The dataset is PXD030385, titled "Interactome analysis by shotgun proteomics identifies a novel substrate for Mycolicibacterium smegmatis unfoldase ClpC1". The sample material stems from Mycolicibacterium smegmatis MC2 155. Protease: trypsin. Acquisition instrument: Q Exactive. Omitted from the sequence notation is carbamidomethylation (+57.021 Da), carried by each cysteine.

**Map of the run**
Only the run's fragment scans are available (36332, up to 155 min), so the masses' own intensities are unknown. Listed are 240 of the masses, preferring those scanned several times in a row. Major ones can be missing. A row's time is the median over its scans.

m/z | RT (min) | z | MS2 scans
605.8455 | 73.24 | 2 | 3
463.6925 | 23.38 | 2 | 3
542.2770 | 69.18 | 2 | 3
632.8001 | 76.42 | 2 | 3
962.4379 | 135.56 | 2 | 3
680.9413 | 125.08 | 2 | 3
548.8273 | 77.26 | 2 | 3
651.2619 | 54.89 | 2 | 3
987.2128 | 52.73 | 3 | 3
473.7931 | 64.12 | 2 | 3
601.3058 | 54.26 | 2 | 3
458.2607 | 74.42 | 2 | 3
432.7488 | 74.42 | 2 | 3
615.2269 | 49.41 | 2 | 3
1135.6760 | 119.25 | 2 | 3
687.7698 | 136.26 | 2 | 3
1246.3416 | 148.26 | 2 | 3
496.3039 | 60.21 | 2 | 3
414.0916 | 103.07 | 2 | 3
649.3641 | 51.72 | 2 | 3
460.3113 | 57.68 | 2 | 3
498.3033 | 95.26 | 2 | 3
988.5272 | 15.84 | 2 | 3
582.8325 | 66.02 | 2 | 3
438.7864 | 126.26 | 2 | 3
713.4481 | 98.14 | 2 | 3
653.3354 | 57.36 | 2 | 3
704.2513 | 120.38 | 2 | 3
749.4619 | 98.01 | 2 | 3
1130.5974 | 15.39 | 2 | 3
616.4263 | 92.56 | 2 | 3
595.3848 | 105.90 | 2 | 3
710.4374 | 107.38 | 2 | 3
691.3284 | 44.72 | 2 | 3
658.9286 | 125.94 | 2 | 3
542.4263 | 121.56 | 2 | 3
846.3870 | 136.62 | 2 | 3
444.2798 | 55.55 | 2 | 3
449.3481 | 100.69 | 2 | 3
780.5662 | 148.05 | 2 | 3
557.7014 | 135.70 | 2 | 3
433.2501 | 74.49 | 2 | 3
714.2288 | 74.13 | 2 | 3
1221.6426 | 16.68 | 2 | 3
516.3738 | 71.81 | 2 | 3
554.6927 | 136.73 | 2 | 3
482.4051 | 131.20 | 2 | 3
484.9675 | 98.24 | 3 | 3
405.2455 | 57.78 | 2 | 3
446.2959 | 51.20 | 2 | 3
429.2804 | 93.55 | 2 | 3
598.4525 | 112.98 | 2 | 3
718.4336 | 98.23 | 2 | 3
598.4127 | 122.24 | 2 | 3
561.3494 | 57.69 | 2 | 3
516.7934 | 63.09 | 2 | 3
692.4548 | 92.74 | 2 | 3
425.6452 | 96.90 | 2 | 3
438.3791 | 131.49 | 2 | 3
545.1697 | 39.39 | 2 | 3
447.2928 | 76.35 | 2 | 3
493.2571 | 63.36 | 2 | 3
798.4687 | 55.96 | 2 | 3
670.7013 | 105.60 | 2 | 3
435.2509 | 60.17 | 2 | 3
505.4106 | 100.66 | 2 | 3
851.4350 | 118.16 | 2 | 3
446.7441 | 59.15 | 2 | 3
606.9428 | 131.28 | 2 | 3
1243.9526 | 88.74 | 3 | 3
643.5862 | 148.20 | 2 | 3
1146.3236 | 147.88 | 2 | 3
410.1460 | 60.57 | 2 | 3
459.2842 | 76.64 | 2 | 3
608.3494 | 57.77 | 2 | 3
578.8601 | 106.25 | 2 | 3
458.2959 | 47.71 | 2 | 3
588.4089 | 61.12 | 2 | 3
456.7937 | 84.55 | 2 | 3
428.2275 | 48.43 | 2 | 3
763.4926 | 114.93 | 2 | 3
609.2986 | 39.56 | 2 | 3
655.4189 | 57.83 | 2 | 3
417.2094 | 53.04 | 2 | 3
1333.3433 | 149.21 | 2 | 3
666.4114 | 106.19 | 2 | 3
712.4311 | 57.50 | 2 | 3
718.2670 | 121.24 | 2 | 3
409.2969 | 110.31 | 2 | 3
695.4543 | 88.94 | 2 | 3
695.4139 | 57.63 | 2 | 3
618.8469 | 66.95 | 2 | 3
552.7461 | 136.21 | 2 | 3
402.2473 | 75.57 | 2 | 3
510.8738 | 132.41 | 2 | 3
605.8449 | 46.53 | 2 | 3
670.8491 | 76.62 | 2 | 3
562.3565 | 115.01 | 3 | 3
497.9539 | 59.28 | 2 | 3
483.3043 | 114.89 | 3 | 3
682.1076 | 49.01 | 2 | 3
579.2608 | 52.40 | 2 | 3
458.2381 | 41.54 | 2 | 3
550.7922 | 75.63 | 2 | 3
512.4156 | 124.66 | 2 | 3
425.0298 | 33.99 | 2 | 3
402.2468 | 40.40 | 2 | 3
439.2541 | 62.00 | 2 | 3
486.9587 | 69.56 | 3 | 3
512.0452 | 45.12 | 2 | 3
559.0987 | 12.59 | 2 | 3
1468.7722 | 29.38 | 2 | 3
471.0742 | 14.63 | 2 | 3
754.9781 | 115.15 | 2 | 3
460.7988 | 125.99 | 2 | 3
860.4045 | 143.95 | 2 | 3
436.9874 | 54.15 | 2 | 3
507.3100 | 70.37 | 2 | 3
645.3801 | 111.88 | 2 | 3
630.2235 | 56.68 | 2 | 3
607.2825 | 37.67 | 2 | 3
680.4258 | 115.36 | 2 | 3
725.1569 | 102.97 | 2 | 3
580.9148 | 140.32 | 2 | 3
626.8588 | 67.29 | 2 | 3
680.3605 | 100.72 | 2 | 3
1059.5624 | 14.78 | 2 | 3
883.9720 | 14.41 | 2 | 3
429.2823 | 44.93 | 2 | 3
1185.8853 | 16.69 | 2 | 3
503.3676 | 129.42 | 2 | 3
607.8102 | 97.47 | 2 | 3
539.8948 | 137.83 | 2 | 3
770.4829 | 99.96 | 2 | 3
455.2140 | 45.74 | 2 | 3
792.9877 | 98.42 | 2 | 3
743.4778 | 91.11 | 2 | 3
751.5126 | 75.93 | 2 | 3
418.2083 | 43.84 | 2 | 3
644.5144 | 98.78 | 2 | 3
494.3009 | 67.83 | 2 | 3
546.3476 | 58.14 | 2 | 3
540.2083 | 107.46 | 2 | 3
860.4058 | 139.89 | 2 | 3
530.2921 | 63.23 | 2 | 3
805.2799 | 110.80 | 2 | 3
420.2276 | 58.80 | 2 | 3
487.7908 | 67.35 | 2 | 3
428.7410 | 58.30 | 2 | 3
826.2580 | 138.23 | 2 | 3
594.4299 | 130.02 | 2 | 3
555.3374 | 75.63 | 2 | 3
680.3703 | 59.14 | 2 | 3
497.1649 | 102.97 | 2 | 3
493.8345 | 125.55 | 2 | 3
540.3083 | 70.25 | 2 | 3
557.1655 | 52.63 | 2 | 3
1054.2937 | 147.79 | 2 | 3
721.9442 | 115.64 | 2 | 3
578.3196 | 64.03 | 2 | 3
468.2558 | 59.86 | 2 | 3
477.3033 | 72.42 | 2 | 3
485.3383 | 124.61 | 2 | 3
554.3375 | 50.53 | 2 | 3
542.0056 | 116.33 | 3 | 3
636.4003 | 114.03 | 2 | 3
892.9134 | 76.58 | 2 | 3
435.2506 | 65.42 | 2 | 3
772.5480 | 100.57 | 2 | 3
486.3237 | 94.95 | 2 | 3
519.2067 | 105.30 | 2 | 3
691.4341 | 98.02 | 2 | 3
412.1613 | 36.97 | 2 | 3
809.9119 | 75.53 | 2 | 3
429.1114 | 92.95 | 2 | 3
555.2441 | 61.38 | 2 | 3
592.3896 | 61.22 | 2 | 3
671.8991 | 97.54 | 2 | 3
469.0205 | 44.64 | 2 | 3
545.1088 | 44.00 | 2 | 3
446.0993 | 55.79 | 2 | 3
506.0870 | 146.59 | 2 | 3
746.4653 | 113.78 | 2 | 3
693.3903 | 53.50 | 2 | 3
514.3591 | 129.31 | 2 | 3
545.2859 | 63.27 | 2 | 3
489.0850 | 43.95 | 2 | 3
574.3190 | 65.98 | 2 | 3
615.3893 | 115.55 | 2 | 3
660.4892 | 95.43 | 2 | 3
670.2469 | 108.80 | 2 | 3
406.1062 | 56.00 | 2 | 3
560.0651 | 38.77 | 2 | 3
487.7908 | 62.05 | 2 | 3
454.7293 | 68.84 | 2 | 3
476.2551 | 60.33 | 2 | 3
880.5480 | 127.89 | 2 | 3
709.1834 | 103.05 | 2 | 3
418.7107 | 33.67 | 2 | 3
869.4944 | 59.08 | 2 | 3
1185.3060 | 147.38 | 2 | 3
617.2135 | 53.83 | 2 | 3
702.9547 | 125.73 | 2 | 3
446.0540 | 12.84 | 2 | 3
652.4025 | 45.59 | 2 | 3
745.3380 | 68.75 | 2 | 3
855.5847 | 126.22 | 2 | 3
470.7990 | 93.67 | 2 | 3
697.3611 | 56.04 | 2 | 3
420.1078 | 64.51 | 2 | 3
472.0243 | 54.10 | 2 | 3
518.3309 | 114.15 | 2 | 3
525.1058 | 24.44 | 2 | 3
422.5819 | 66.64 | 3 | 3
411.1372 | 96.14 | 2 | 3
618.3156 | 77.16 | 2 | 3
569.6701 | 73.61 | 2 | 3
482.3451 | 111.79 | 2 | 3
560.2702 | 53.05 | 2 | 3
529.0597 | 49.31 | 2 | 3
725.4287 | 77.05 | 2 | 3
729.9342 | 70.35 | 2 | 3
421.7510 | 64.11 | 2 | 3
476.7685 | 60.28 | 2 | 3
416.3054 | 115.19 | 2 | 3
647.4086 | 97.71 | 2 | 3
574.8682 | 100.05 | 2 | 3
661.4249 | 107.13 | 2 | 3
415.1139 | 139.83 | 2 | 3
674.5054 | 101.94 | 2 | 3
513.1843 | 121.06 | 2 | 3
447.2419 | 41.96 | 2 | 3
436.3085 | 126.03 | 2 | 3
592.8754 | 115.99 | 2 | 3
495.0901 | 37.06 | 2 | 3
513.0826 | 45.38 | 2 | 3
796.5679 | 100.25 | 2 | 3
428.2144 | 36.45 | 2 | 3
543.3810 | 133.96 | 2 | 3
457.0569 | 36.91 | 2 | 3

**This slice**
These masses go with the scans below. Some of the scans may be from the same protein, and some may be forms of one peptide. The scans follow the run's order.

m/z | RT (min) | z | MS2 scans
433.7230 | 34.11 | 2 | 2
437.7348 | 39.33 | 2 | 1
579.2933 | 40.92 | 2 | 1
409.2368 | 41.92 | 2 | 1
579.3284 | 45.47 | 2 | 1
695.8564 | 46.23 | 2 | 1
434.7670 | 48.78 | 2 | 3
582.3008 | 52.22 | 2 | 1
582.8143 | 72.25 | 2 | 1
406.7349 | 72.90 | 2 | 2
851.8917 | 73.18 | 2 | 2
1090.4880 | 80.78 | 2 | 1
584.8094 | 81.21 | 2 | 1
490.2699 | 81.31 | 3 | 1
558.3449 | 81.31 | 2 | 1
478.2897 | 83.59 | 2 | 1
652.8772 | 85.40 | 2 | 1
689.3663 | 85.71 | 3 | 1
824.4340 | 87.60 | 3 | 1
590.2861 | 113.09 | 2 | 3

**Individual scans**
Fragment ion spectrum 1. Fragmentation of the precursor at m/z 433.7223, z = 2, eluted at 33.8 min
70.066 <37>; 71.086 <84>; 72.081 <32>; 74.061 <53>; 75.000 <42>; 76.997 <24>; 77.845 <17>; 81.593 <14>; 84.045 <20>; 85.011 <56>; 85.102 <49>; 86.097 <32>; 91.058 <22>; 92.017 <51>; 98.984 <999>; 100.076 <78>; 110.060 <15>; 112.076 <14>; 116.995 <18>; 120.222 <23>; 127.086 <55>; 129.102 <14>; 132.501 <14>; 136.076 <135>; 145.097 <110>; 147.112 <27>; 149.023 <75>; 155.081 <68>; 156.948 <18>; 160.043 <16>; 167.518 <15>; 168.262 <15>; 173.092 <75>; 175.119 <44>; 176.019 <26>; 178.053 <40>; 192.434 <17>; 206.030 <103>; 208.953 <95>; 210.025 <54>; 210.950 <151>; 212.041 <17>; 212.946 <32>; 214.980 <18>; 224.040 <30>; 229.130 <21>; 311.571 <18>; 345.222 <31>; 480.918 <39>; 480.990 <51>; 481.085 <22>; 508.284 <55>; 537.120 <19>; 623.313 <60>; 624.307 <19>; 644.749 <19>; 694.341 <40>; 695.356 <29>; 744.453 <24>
Annotated peaks: 175.119 = y1; 345.222 = y3; 508.284 = y4; 623.313 = y5; 694.341 = y6; 173.092 = b2; 229.130 = y2-NH3; 155.081 = b2-H2O; 145.097 = a2; 72.081 = imm. V; 74.061 = imm. T; 136.076 = imm. Y
Likeliest peptide: ATADYVAR, 99%
Source protein: Tetratricopeptide TPR_4 (MSMEI_3665, I7G3J3)

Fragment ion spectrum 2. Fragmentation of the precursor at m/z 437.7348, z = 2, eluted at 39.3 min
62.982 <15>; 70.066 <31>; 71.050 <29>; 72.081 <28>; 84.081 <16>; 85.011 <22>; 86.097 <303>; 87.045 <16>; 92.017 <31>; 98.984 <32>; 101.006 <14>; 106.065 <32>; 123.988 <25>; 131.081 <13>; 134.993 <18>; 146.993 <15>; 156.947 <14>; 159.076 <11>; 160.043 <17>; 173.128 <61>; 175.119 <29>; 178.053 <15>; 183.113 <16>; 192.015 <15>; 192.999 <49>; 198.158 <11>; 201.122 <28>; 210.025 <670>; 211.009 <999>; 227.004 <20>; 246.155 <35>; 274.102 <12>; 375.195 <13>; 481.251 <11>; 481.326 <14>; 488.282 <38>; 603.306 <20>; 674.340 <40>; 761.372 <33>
Annotated peaks: 175.119 = y1; 246.155 = y2; 375.195 = y3; 488.282 = y4; 603.306 = y5; 674.340 = y6; 761.372 = y7; 201.122 = b2; 183.113 = b2-H2O; 173.128 = a2; 274.102 = int SAD; 86.097 = imm. L/I
Likeliest peptide: LSADIEAR, 99%
Source protein: Tetratricopeptide TPR_4 (MSMEI_3665, I7G3J3)

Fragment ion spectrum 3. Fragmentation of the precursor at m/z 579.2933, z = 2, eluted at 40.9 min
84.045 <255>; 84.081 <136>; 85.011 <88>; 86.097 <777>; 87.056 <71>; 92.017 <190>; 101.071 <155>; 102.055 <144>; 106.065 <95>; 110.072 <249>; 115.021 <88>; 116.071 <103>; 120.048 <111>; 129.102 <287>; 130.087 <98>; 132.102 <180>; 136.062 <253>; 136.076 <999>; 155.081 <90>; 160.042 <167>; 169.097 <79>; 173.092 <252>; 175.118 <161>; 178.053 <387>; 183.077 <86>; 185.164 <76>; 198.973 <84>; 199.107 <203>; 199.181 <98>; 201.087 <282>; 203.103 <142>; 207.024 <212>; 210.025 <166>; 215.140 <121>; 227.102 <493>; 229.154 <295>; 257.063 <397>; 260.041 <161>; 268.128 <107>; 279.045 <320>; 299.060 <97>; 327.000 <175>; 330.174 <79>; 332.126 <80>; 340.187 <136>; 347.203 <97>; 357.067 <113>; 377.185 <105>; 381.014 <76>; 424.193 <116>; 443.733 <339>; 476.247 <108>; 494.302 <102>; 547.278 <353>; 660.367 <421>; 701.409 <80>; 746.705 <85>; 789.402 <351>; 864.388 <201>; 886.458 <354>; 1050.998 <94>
Annotated peaks: 175.118 = y1; 347.203 = y3; 476.247 = y4; 547.278 = y5; 660.367 = y6; 789.402 = y7; 886.458 = y8; 443.733 = y8^2+; 201.087 = b2; 330.174 = y3-NH3; 183.077 = b2-H2O; 102.055 = a1; 173.092 = a2; 340.187 = int PEL; 84.045 = imm. E-H2O; 86.097 = imm. L/I
Likeliest peptide: EAAPELAETAR, 99%
Source protein: DoxX (MSMEI_3172, I7FDP6)

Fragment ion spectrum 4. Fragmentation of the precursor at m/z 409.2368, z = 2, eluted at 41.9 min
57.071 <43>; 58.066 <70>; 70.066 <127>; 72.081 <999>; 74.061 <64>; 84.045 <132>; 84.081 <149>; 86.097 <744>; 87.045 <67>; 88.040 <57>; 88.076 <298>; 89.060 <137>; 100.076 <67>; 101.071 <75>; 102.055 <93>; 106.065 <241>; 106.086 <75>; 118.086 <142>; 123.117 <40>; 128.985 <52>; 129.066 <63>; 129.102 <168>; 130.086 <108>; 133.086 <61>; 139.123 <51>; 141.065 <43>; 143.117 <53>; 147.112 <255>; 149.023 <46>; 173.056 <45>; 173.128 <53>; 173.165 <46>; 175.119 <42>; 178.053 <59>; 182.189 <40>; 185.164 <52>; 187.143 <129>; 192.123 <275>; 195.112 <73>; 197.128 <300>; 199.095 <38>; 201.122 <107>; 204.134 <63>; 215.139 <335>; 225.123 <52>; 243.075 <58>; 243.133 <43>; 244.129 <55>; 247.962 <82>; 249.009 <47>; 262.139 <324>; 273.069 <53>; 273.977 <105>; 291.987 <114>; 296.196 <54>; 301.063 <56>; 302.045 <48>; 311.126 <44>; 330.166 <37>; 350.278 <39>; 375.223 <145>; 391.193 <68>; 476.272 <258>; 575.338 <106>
Annotated peaks: 147.112 = y1; 262.139 = y2; 375.223 = y3; 476.272 = y4; 575.338 = y5; 243.133 = b2; 129.102 = y1-H2O; 130.086 = y1-NH3; 244.129 = y2-H2O; 225.123 = b2-H2O; 102.055 = a1; 215.139 = a2; 173.128 = int VT-CO; 201.122 = int VT; 330.166 = int TLD; 72.081 = imm. V; 74.061 = imm. T; 84.045 = imm. E-H2O; 84.081 = imm. K-NH3; 86.097 = imm. L/I; 88.040 = imm. D
Likeliest peptide: ELVTLDK, 98%
Source protein: Tetratricopeptide TPR_4 (MSMEI_3665, I7G3J3)

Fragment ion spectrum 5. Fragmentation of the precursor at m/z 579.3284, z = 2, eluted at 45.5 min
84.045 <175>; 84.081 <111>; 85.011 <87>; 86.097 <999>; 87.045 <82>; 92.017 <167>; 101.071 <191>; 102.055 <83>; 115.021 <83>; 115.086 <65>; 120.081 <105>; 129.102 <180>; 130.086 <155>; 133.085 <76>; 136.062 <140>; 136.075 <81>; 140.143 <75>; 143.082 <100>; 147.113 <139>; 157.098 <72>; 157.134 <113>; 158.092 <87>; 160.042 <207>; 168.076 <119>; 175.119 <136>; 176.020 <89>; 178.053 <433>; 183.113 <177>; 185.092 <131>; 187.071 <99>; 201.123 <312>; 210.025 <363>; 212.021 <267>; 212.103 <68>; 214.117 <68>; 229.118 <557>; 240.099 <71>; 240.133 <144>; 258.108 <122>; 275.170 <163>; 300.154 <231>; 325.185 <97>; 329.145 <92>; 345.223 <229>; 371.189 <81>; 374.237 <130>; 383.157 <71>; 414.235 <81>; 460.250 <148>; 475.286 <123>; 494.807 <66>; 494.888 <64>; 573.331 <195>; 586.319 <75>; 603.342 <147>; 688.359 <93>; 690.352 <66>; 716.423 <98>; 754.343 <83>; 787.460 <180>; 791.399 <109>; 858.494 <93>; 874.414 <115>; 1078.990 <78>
Annotated peaks: 147.113 = y1; 275.170 = y3; 374.237 = y4; 475.286 = y5; 603.342 = y6; 716.423 = y7; 787.460 = y8; 858.494 = y9; 229.118 = b2; 300.154 = b3; 371.189 = b4; 129.102 = y1-H2O; 130.086 = y1-NH3; 586.319 = y6-NH3; 201.123 = a2; 214.117 = int AAA; 258.108 = int DAA; 329.145 = int DAAA; 84.045 = imm. Q-NH3; 84.081 = imm. K-NH3; 86.097 = imm. L/I; 101.071 = imm. Q
Likeliest peptide: LDAAAIQTVGAK, 99%
Source protein: O-methyltransferase (MSMEI_0217, I7FCR3)

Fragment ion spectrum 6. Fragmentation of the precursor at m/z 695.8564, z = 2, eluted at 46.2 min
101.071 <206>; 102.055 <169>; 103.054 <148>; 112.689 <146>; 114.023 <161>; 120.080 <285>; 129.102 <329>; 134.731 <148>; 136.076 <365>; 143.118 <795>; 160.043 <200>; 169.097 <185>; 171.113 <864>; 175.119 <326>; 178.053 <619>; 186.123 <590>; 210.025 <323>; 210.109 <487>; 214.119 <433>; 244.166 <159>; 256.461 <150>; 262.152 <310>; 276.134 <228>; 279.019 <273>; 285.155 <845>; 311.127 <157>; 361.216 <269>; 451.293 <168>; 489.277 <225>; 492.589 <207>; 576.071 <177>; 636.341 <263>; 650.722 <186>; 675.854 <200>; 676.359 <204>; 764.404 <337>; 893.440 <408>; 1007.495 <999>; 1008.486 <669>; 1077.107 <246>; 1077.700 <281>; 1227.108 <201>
Annotated peaks: 175.119 = y1; 262.152 = y2; 361.216 = y3; 489.277 = y4; 636.341 = y5; 764.404 = y6; 893.440 = y7; 1007.495 = y8; 171.113 = b2; 285.155 = b3; 143.118 = a2; 186.123 = int VN-CO; 214.119 = int VN; 276.134 = int QF; 101.071 = imm. Q; 102.055 = imm. E; 120.080 = imm. F
Likeliest peptide: AVNVNEQFQVSR, 99%
Source protein: Probable malate:quinone oxidoreductase (mqo, A0QVL2)

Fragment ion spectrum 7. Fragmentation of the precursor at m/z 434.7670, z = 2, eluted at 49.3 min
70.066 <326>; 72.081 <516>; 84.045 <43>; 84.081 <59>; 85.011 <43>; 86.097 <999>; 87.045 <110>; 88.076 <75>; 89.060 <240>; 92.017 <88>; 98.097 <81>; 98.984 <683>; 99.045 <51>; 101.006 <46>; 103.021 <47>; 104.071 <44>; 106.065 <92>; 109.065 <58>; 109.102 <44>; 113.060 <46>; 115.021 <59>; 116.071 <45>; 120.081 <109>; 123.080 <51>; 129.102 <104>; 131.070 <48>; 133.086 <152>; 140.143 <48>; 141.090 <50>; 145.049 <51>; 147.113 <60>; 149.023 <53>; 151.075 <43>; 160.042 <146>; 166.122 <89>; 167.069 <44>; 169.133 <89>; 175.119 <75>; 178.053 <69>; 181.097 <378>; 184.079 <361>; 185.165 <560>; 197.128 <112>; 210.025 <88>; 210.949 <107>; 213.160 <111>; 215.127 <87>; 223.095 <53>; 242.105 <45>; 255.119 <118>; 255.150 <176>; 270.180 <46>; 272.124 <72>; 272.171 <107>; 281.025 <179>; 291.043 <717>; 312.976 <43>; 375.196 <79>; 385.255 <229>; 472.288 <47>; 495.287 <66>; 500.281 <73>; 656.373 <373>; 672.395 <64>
Annotated peaks: 175.119 = y1; 272.171 = y2; 385.255 = y3; 500.281 = y4; 656.373 = y6; 213.160 = b2; 270.180 = b3; 185.165 = a2; 272.124 = int GVD; 70.066 = imm. P; 72.081 = imm. V; 86.097 = imm. L/I
Likeliest peptide: LVGVDLPR, 99%
Source protein: Small ribosomal subunit protein uS13 (rpsM, A0QSL5)

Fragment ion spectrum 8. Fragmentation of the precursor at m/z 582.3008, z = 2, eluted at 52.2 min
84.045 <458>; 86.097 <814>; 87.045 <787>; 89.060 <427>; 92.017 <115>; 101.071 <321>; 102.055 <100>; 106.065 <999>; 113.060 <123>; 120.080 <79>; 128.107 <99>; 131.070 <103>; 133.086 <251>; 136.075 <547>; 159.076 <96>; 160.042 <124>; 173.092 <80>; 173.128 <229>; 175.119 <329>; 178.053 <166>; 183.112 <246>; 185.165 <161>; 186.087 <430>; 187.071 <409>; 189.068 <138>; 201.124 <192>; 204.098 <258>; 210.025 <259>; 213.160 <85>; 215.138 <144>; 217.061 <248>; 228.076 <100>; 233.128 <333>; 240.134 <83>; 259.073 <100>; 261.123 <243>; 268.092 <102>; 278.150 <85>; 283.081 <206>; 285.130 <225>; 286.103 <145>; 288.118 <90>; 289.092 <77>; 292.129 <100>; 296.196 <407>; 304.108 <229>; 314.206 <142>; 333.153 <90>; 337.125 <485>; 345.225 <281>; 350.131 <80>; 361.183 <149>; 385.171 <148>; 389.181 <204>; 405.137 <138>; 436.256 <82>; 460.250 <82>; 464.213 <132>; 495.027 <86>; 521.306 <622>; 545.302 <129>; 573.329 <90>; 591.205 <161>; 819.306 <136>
Annotated peaks: 204.098 = y2; 464.213 = y4; 201.124 = b2; 314.206 = b3; 186.087 = y2-H2O; 187.071 = y2-NH3; 350.131 = y3-NH3; 183.112 = b2-H2O; 296.196 = b3-H2O; 173.128 = a2; 288.118 = int SAE; 385.171 = int SAEP; 389.181 = int PYQ; 84.045 = imm. E-H2O; 86.097 = imm. L/I; 101.071 = imm. Q; 102.055 = imm. E; 136.075 = imm. Y
Likeliest peptide: VTLVSAEPYQG, 90%
Source protein: Transcription elongation factor GreA (greA, A0R2X1)

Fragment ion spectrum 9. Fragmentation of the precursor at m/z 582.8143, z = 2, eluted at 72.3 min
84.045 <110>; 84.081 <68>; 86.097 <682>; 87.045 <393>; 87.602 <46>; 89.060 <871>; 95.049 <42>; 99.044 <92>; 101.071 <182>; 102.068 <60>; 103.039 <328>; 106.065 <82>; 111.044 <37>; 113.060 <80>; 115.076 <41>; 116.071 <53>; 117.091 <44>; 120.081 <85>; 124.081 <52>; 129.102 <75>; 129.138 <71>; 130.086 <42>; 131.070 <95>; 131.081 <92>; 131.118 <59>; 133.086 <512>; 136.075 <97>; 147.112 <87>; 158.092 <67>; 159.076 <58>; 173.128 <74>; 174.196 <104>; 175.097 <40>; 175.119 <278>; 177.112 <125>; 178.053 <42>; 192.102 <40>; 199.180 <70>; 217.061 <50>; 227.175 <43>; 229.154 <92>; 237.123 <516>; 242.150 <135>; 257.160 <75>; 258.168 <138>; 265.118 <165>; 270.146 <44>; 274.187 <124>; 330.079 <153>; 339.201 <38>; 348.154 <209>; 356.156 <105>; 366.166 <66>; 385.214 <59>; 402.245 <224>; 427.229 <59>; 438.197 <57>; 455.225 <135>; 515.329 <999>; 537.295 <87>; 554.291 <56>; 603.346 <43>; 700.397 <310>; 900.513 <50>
Annotated peaks: 147.112 = y1; 603.346 = y6; 700.397 = y7; 900.513 = y9; 265.118 = b2; 366.166 = b3; 129.102 = y1-H2O; 130.086 = y1-NH3; 229.154 = y2-NH3; 348.154 = b3-H2O; 237.123 = a2; 84.081 = imm. K-NH3; 136.075 = imm. Y
Likeliest peptide: TYTVPSGNVVK, 99%
Source protein: Transcription elongation factor GreA (greA, A0R2X1)

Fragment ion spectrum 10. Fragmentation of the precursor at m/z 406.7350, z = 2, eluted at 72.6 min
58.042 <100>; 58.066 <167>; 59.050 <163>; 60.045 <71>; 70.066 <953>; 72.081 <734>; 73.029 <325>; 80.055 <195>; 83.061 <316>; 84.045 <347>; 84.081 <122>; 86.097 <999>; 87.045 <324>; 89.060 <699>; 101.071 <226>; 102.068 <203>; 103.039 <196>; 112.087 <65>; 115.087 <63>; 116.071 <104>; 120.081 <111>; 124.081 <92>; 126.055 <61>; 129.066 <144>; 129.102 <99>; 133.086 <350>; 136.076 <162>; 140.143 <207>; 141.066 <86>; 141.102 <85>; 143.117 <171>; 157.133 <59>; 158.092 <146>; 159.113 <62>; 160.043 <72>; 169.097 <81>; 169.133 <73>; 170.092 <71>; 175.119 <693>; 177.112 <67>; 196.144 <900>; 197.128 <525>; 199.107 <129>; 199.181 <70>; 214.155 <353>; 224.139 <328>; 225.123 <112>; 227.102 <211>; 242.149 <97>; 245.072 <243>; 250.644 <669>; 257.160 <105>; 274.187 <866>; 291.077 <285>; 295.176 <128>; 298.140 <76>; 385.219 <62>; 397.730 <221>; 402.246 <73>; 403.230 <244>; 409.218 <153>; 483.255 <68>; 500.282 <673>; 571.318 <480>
Annotated peaks: 175.119 = y1; 274.187 = y2; 403.230 = y3; 500.282 = y4; 250.644 = y4^2+; 571.318 = y5; 242.149 = b2; 158.092 = y1-NH3; 257.160 = y2-NH3; 385.219 = y3-H2O; 483.255 = y4-NH3; 224.139 = b2-H2O; 225.123 = b2-NH3; 295.176 = b3-H2O; 101.071 = a1; 214.155 = a2; 397.730 = precursor-H2O^2+; 141.102 = int AP-CO; 169.097 = int AP; 199.107 = int PE-CO; 227.102 = int PE; 298.140 = int APE; 70.066 = imm. P; 72.081 = imm. V; 84.045 = imm. E-H2O; 86.097 = imm. L/I; 112.087 = imm. R-NH3
Likeliest peptide: QLAPEVR, 99%
Source protein: Tetratricopeptide TPR_4 (MSMEI_3665, I7G3J3)

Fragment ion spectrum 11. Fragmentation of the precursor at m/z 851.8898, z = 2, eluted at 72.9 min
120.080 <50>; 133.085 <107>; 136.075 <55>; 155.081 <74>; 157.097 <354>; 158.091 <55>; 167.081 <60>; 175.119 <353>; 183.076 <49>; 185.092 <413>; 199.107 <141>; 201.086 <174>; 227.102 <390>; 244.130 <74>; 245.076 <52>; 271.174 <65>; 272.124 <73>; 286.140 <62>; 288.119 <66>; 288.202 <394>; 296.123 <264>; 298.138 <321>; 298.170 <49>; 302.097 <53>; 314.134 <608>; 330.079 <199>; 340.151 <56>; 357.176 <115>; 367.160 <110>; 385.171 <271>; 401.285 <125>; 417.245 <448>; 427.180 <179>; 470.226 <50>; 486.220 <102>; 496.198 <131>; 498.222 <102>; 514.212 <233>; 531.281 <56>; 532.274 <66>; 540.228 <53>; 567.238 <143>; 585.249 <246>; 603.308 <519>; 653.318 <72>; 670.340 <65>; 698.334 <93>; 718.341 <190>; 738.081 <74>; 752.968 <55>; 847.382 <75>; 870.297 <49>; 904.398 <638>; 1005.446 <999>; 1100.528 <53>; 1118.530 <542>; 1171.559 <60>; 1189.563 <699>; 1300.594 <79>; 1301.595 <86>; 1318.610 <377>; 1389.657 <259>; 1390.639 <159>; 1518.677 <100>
Annotated peaks: 175.119 = y1; 288.202 = y2; 417.245 = y3; 532.274 = y4; 603.308 = y5; 718.341 = y6; 847.382 = y7; 904.398 = y8; 1005.446 = y9; 1118.530 = y10; 1189.563 = y11; 1318.610 = y12; 1389.657 = y13; 1518.677 = y14; 185.092 = b2; 314.134 = b3; 385.171 = b4; 514.212 = b5; 585.249 = b6; 698.334 = b7; 158.091 = y1-NH3; 271.174 = y2-NH3; 1100.528 = y10-H2O; 1171.559 = y11-H2O; 1300.594 = y12-H2O; 167.081 = b2-H2O; 296.123 = b3-H2O; 367.160 = b4-H2O; 496.198 = b5-H2O; 567.238 = b6-H2O; 157.097 = a2; 286.140 = a3; 357.176 = a4; 486.220 = a5; 670.340 = a7; 183.076 = int EA-H2O; 199.107 = int PE-CO; 201.086 = int EA; 227.102 = int PE; 245.076 = int ED; 272.124 = int AEA; 288.119 = int TGE; 298.138 = int PEA; 302.097 = int GED; 427.180 = int PEAE; 498.222 = int PEAEA; 1301.595 = y12-H2O 13C
Likeliest peptide: SPEAEALTGEDADELR, 99%
Source protein: Tetratricopeptide TPR_4 (MSMEI_3665, I7G3J3)

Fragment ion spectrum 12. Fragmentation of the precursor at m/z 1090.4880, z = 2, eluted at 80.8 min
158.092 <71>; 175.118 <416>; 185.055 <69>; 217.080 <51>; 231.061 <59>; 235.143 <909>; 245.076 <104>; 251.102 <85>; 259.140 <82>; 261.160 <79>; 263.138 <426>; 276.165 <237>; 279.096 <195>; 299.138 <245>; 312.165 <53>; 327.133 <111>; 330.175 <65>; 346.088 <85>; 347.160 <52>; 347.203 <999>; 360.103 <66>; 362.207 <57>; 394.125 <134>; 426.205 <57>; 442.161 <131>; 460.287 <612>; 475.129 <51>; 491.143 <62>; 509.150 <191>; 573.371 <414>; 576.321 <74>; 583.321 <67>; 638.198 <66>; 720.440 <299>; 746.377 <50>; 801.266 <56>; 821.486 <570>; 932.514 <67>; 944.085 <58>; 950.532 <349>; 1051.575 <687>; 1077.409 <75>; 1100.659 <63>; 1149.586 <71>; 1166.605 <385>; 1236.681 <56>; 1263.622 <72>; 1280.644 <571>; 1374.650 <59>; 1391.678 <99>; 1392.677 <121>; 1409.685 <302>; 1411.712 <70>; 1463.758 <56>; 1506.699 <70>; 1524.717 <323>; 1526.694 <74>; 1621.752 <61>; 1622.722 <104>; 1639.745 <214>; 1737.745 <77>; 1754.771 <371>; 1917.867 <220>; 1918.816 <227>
Annotated peaks: 175.118 = y1; 276.165 = y2; 347.203 = y3; 460.287 = y4; 573.371 = y5; 720.440 = y6; 821.486 = y7; 950.532 = y8; 1051.575 = y9; 1166.605 = y10; 1280.644 = y11; 1409.685 = y12; 1524.717 = y13; 1639.745 = y14; 1754.771 = y15; 263.138 = b2; 426.205 = b3; 158.092 = y1-NH3; 259.140 = y2-NH3; 330.175 = y3-NH3; 932.514 = y8-H2O; 1149.586 = y10-NH3; 1263.622 = y11-NH3; 1391.678 = y12-H2O; 1506.699 = y13-H2O; 1622.722 = y14-NH3; 1737.745 = y15-NH3; 235.143 = a2; 217.080 = int DT; 231.061 = int DD; 245.076 = int DE; 251.102 = int YD-CO; 261.160 = int FL; 279.096 = int YD; 299.138 = int YY-CO; 327.133 = int YY; 346.088 = int DDD; 360.103 = int DDE; 362.207 = int TFL; 394.125 = int YDD; 442.161 = int YYD; 475.129 = int DDDE; 509.150 = int YDDD; 1392.677 = y12-H2O 13C
Likeliest peptide: VYYDDDENDTETFLIATR, 99%
Source protein: Transcription elongation factor GreA (greA, A0R2X1)

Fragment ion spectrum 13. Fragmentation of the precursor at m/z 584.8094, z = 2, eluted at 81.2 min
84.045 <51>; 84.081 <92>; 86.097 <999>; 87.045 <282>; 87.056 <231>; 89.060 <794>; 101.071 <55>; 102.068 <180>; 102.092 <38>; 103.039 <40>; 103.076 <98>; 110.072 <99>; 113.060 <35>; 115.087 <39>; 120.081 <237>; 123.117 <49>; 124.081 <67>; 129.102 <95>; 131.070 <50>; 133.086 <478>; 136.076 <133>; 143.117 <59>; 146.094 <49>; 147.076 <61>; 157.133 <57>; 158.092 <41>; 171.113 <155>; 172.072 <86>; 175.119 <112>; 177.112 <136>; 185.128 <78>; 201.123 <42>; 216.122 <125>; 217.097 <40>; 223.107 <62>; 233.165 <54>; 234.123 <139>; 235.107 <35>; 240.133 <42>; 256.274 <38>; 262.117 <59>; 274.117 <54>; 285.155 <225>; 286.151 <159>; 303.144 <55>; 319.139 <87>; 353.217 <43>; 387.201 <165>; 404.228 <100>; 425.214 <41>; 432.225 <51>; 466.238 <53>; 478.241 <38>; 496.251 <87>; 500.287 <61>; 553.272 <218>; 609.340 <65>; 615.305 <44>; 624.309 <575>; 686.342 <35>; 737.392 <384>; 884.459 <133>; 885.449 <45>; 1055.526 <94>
Annotated peaks: 147.076 = y1; 466.238 = y3; 553.272 = y4; 624.309 = y5; 737.392 = y6; 884.459 = y7; 1055.526 = y9; 171.113 = b2; 285.155 = b3; 432.225 = b4; 286.151 = y2-NH3; 143.117 = a2; 404.228 = a4; 157.133 = int LA-CO; 172.072 = int GN; 185.128 = int LA; 234.123 = int NF-CO; 262.117 = int NF; 319.139 = int GNF; 478.241 = int ASYR; 84.045 = imm. Q-NH3; 86.097 = imm. L/I; 87.056 = imm. N; 101.071 = imm. Q; 120.081 = imm. F; 136.076 = imm. Y
Likeliest peptide: LGNFLASYRQ, 99%
Source protein: Alanine aminotransferase (aspC, I7G268)

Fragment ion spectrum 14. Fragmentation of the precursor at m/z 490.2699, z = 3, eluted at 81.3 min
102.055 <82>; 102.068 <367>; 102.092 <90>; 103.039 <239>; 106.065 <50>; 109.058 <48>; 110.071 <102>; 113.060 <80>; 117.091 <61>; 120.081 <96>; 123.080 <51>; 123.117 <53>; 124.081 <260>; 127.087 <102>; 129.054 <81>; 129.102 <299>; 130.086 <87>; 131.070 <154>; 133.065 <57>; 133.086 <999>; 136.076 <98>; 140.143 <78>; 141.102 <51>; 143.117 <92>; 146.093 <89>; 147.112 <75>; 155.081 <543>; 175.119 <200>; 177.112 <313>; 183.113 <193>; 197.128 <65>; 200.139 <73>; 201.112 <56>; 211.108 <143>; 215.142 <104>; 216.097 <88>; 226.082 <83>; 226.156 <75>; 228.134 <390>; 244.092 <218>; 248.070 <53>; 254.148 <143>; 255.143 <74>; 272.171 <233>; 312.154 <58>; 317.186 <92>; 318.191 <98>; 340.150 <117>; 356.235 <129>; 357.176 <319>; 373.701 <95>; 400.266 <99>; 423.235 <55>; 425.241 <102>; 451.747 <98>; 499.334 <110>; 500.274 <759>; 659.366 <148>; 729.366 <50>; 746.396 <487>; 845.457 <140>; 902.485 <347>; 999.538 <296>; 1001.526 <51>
Annotated peaks: 175.119 = y1; 272.171 = y2; 400.266 = y3; 499.334 = y4; 659.366 = y5; 746.396 = y6; 373.701 = y6^2+; 845.457 = y7; 423.235 = y7^2+; 902.485 = y8; 451.747 = y8^2+; 999.538 = y9; 500.274 = y9^2+; 228.134 = b2; 357.176 = b3; 255.143 = y2-NH3; 729.366 = y6-NH3; 211.108 = b2-NH3; 340.150 = b3-NH3; 200.139 = a2; 127.087 = int PG-CO; 155.081 = int PG; 216.097 = int NE-CO; 226.082 = int NE-H2O; 226.156 = int KP; 244.092 = int NE; 248.070 = int SC; 254.148 = int PGV; 102.055 = imm. E
Likeliest peptide: LNEIPGVSCVKPR, 99%
Source protein: Alanine aminotransferase (aspC, I7G268)

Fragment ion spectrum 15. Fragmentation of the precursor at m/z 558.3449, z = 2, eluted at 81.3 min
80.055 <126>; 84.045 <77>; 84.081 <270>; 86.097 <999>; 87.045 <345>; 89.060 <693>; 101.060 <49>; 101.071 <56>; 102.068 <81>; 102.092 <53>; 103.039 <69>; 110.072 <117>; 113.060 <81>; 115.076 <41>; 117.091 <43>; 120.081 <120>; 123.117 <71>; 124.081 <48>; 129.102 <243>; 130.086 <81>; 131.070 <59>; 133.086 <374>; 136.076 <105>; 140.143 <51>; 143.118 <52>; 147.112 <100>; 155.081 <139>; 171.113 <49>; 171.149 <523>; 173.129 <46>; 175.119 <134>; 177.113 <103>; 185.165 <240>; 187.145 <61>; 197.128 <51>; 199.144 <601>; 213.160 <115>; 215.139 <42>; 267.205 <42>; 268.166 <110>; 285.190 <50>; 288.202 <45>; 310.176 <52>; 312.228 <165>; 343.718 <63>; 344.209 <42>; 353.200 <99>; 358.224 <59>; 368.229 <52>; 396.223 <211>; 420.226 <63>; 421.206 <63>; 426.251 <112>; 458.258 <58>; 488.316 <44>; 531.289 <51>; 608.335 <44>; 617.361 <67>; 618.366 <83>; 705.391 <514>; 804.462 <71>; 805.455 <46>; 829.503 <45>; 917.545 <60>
Annotated peaks: 147.112 = y1; 310.176 = y2; 608.335 = y5; 705.391 = y6; 353.200 = y6^2+; 804.462 = y7; 917.545 = y8; 199.144 = b2; 312.228 = b3; 129.102 = y1-H2O; 130.086 = y1-NH3; 420.226 = y3-H2O; 421.206 = y3-NH3; 171.149 = a2; 268.166 = int PGL; 396.223 = int PGLQ; 84.045 = imm. Q-NH3; 84.081 = imm. K-NH3; 86.097 = imm. L/I; 101.071 = imm. Q; 136.076 = imm. Y
Likeliest peptide: VVIVPGLQYK, 99%
Source protein: Dehydrogenase (MSMEG_0737, A0QQF5)

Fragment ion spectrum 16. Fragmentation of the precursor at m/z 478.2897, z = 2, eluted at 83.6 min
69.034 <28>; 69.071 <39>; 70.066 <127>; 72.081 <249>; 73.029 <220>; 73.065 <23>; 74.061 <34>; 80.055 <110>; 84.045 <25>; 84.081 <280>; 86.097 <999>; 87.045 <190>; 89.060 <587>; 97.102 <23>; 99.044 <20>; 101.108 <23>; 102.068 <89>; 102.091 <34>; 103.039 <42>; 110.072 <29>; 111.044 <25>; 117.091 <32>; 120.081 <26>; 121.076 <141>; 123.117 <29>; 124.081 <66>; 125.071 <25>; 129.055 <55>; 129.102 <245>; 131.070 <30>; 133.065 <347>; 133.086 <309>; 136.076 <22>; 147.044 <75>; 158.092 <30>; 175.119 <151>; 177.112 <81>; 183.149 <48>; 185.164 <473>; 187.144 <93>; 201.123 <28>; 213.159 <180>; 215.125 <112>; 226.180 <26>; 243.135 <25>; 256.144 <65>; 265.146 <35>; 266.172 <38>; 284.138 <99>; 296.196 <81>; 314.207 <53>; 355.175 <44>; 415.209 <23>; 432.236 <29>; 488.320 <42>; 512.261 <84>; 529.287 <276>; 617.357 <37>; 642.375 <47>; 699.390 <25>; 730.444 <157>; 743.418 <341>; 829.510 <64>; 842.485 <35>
Annotated peaks: 175.119 = y1; 432.236 = y3; 529.287 = y4; 265.146 = y4^2+; 642.375 = y5; 743.418 = y6; 842.485 = y7; 213.159 = b2; 314.207 = b3; 158.092 = y1-NH3; 415.209 = y3-NH3; 512.261 = y4-NH3; 296.196 = b3-H2O; 185.164 = a2; 201.123 = int VT; 256.144 = int PW-CO; 284.138 = int PW; 355.175 = int PWA; 70.066 = imm. P; 72.081 = imm. V; 74.061 = imm. T; 86.097 = imm. L/I
Likeliest peptide: IVTLPWAR, 99%
Source protein: Alanine aminotransferase (aspC, I7G268)

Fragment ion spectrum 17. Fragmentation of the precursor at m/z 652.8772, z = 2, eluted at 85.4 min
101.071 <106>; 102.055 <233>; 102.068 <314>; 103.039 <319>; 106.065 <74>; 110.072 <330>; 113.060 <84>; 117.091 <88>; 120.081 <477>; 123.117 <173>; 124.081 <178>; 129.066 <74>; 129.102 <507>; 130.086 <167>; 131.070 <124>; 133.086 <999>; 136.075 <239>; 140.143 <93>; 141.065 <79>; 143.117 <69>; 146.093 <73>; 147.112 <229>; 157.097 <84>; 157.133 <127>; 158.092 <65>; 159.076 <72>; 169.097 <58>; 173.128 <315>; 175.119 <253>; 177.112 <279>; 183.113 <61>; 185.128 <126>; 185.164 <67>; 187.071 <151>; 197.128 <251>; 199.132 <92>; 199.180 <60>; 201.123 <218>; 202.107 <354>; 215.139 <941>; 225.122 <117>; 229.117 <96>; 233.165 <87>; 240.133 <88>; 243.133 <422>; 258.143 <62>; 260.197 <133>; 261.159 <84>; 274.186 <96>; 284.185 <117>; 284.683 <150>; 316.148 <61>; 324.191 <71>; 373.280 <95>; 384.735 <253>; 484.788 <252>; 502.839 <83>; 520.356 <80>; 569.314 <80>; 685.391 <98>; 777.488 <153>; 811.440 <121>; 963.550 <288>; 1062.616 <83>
Annotated peaks: 147.112 = y1; 260.197 = y2; 373.280 = y3; 777.488 = y7; 963.550 = y9; 1062.616 = y10; 243.133 = b2; 129.102 = y1-H2O; 130.086 = y1-NH3; 225.122 = b2-H2O; 324.191 = b3-H2O; 102.055 = a1; 215.139 = a2; 240.133 = int GSL-H2O; 258.143 = int GSL; 120.081 = imm. F
Likeliest peptide: ELVGEGSLFLLK, 99%
Source protein: LexA repressor (lexA, A0QVY5)

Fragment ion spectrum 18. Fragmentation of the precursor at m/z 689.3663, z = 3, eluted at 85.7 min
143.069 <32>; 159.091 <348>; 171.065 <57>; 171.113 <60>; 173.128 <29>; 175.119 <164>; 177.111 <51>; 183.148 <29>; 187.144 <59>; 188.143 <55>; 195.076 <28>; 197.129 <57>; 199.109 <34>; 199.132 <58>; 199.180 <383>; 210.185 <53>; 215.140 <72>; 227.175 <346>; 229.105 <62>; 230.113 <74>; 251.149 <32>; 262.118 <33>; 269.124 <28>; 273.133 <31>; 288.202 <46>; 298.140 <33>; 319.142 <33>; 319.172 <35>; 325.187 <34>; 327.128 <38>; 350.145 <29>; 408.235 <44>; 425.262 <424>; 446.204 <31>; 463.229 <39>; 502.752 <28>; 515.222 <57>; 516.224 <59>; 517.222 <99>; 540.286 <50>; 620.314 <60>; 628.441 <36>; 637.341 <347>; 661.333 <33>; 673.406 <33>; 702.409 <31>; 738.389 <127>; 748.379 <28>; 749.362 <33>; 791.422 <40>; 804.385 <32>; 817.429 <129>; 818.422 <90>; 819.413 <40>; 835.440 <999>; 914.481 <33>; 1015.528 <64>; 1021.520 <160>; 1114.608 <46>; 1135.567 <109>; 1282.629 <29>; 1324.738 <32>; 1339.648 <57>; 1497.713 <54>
Annotated peaks: 175.119 = y1; 288.202 = y2; 425.262 = y3; 540.286 = y4; 637.341 = y5; 319.172 = y5^2+; 738.389 = y6; 835.440 = y7; 1021.520 = y8; 1135.567 = y9; 1282.629 = y10; 1339.648 = y11; 1497.713 = y13; 749.362 = y13^2+; 227.175 = b2; 408.235 = y3-NH3; 620.314 = y5-NH3; 817.429 = y7-H2O; 818.422 = y7-NH3; 502.752 = y8-NH3^2+; 804.385 = y14-H2O^2+; 199.180 = a2; 171.113 = int PT-CO; 187.144 = int LT-CO; 197.129 = int LT-H2O; 199.109 = int PT; 215.140 = int LT; 230.113 = int TQ; 251.149 = int HL; 262.118 = int FN; 319.142 = int GFN; 350.145 = int PDH; 463.229 = int PDHL; 661.333 = int PTPDHL; 159.091 = imm. W
Likeliest peptide: ILLTQGTGFNWPTPDHLR, 99%
Source protein: Alanine aminotransferase (aspC, I7G268)

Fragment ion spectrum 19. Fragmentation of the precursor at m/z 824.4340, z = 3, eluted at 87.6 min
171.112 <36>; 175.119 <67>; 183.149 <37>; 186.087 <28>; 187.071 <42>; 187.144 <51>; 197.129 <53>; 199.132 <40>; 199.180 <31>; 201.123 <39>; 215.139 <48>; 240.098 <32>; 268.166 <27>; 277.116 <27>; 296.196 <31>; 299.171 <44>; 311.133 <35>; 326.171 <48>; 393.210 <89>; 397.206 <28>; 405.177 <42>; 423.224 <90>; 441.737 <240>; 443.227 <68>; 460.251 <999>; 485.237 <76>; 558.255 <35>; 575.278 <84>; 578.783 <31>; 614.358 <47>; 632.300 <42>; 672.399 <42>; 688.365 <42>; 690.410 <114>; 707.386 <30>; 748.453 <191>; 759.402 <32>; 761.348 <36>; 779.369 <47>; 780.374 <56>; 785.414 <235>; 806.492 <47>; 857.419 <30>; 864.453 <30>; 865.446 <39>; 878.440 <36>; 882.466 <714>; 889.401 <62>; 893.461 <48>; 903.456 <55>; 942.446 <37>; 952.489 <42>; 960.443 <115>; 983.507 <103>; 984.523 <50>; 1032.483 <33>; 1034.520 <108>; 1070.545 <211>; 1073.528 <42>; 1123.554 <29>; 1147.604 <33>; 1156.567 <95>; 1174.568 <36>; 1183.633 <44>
Annotated peaks: 175.119 = y1; 460.251 = y4; 575.278 = y5; 688.365 = y6; 785.414 = y7; 393.210 = y7^2+; 882.466 = y8; 441.737 = y8^2+; 983.507 = y9; 1070.545 = y10; 1183.633 = y11; 187.071 = b2; 485.237 = b5; 632.300 = b6; 761.348 = b7; 889.401 = b8; 960.443 = b9; 1073.528 = b10; 1174.568 = b11; 443.227 = y4-NH3; 558.255 = y5-NH3; 864.453 = y8-H2O; 865.446 = y8-NH3; 984.523 = y18-H2O^2+; 1156.567 = b11-H2O; 171.112 = int LG; 186.087 = int GQ; 187.144 = int LT-CO; 197.129 = int LT-H2O; 201.123 = int LS; 215.139 = int LT; 277.116 = int FE; 299.171 = int LGQ; 326.171 = int PLD; 405.177 = int QFE; 423.224 = int PPLD
Likeliest peptide: ADLGQFEQALTLLSTPPLDPTSR picked at isotope +1, 99%
Source protein: Tetratricopeptide TPR_4 (MSMEI_3665, I7G3J3)

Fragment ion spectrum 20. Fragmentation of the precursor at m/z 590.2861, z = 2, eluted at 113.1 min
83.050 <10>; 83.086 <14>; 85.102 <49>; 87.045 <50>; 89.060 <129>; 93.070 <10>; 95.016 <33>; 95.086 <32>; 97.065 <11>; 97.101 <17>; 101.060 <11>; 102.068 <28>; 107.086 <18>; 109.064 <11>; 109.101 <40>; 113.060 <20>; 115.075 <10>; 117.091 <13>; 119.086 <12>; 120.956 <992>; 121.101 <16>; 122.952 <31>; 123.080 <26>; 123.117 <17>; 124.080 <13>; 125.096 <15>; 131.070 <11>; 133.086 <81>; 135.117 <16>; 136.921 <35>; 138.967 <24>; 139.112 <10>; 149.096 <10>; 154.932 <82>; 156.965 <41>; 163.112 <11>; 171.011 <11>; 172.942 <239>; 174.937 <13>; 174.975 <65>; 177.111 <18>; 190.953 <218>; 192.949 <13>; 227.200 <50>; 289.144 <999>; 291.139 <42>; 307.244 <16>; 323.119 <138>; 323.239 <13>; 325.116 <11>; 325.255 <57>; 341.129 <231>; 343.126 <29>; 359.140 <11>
Annotated peaks: nothing assigned
Likeliest peptide: none found

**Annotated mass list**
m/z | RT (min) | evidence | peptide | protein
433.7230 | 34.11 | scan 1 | ATADYVAR | Tetratricopeptide TPR_4 (I7G3J3)
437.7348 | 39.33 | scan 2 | LSADIEAR | Tetratricopeptide TPR_4 (I7G3J3)
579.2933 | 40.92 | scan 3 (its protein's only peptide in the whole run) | EAAPELAETAR | DoxX (I7FDP6) (rests on one peptide)
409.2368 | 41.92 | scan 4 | ELVTLDK | Tetratricopeptide TPR_4 (I7G3J3)
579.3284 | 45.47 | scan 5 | LDAAAIQTVGAK | O-methyltransferase (I7FCR3)
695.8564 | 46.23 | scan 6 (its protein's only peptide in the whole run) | AVNVNEQFQVSR | mqo (rests on one peptide)
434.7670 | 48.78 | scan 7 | LVGVDLPR | rpsM
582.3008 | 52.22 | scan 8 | VTLVSAEPYQG | greA
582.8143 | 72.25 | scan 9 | TYTVPSGNVVK | greA
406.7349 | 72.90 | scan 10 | QLAPEVR | Tetratricopeptide TPR_4 (I7G3J3)
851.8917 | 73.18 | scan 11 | SPEAEALTGEDADELR | Tetratricopeptide TPR_4 (I7G3J3)
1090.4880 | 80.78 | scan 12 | VYYDDDENDTETFLIATR | greA
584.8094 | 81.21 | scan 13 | LGNFLASYRQ | aspC
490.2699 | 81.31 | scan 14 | LNEIPGVSCVKPR | aspC
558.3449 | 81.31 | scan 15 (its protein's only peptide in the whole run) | VVIVPGLQYK | Dehydrogenase (A0QQF5) (rests on one peptide)
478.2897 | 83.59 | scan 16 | IVTLPWAR | aspC
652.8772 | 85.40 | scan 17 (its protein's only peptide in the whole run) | ELVGEGSLFLLK | lexA (rests on one peptide)
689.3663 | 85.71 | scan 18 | ILLTQGTGFNWPTPDHLR | aspC
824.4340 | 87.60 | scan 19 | ADLGQFEQALTLLSTPPLDPTSR picked at isotope +1 | Tetratricopeptide TPR_4 (I7G3J3)
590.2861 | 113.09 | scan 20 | no label | -

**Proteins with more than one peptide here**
- Scans 1, 2, 4, 10, 11 and 19: 6 peptides of Tetratricopeptide TPR_4 (MSMEI_3665, I7G3J3). These scans cover residues 115-129, 131-145, 234-249 and 257-279 of its 329 residues.
- Scans 8, 9 and 12: 3 peptides of Transcription elongation factor GreA (greA, A0R2X1). These scans cover residues 94-111 and 143-164 of its 164 residues.
- Scans 13, 14, 16 and 18: 4 peptides of Alanine aminotransferase (aspC, I7G268). These scans cover residues 343-355, 387-412 and 421-430 of its 430 residues.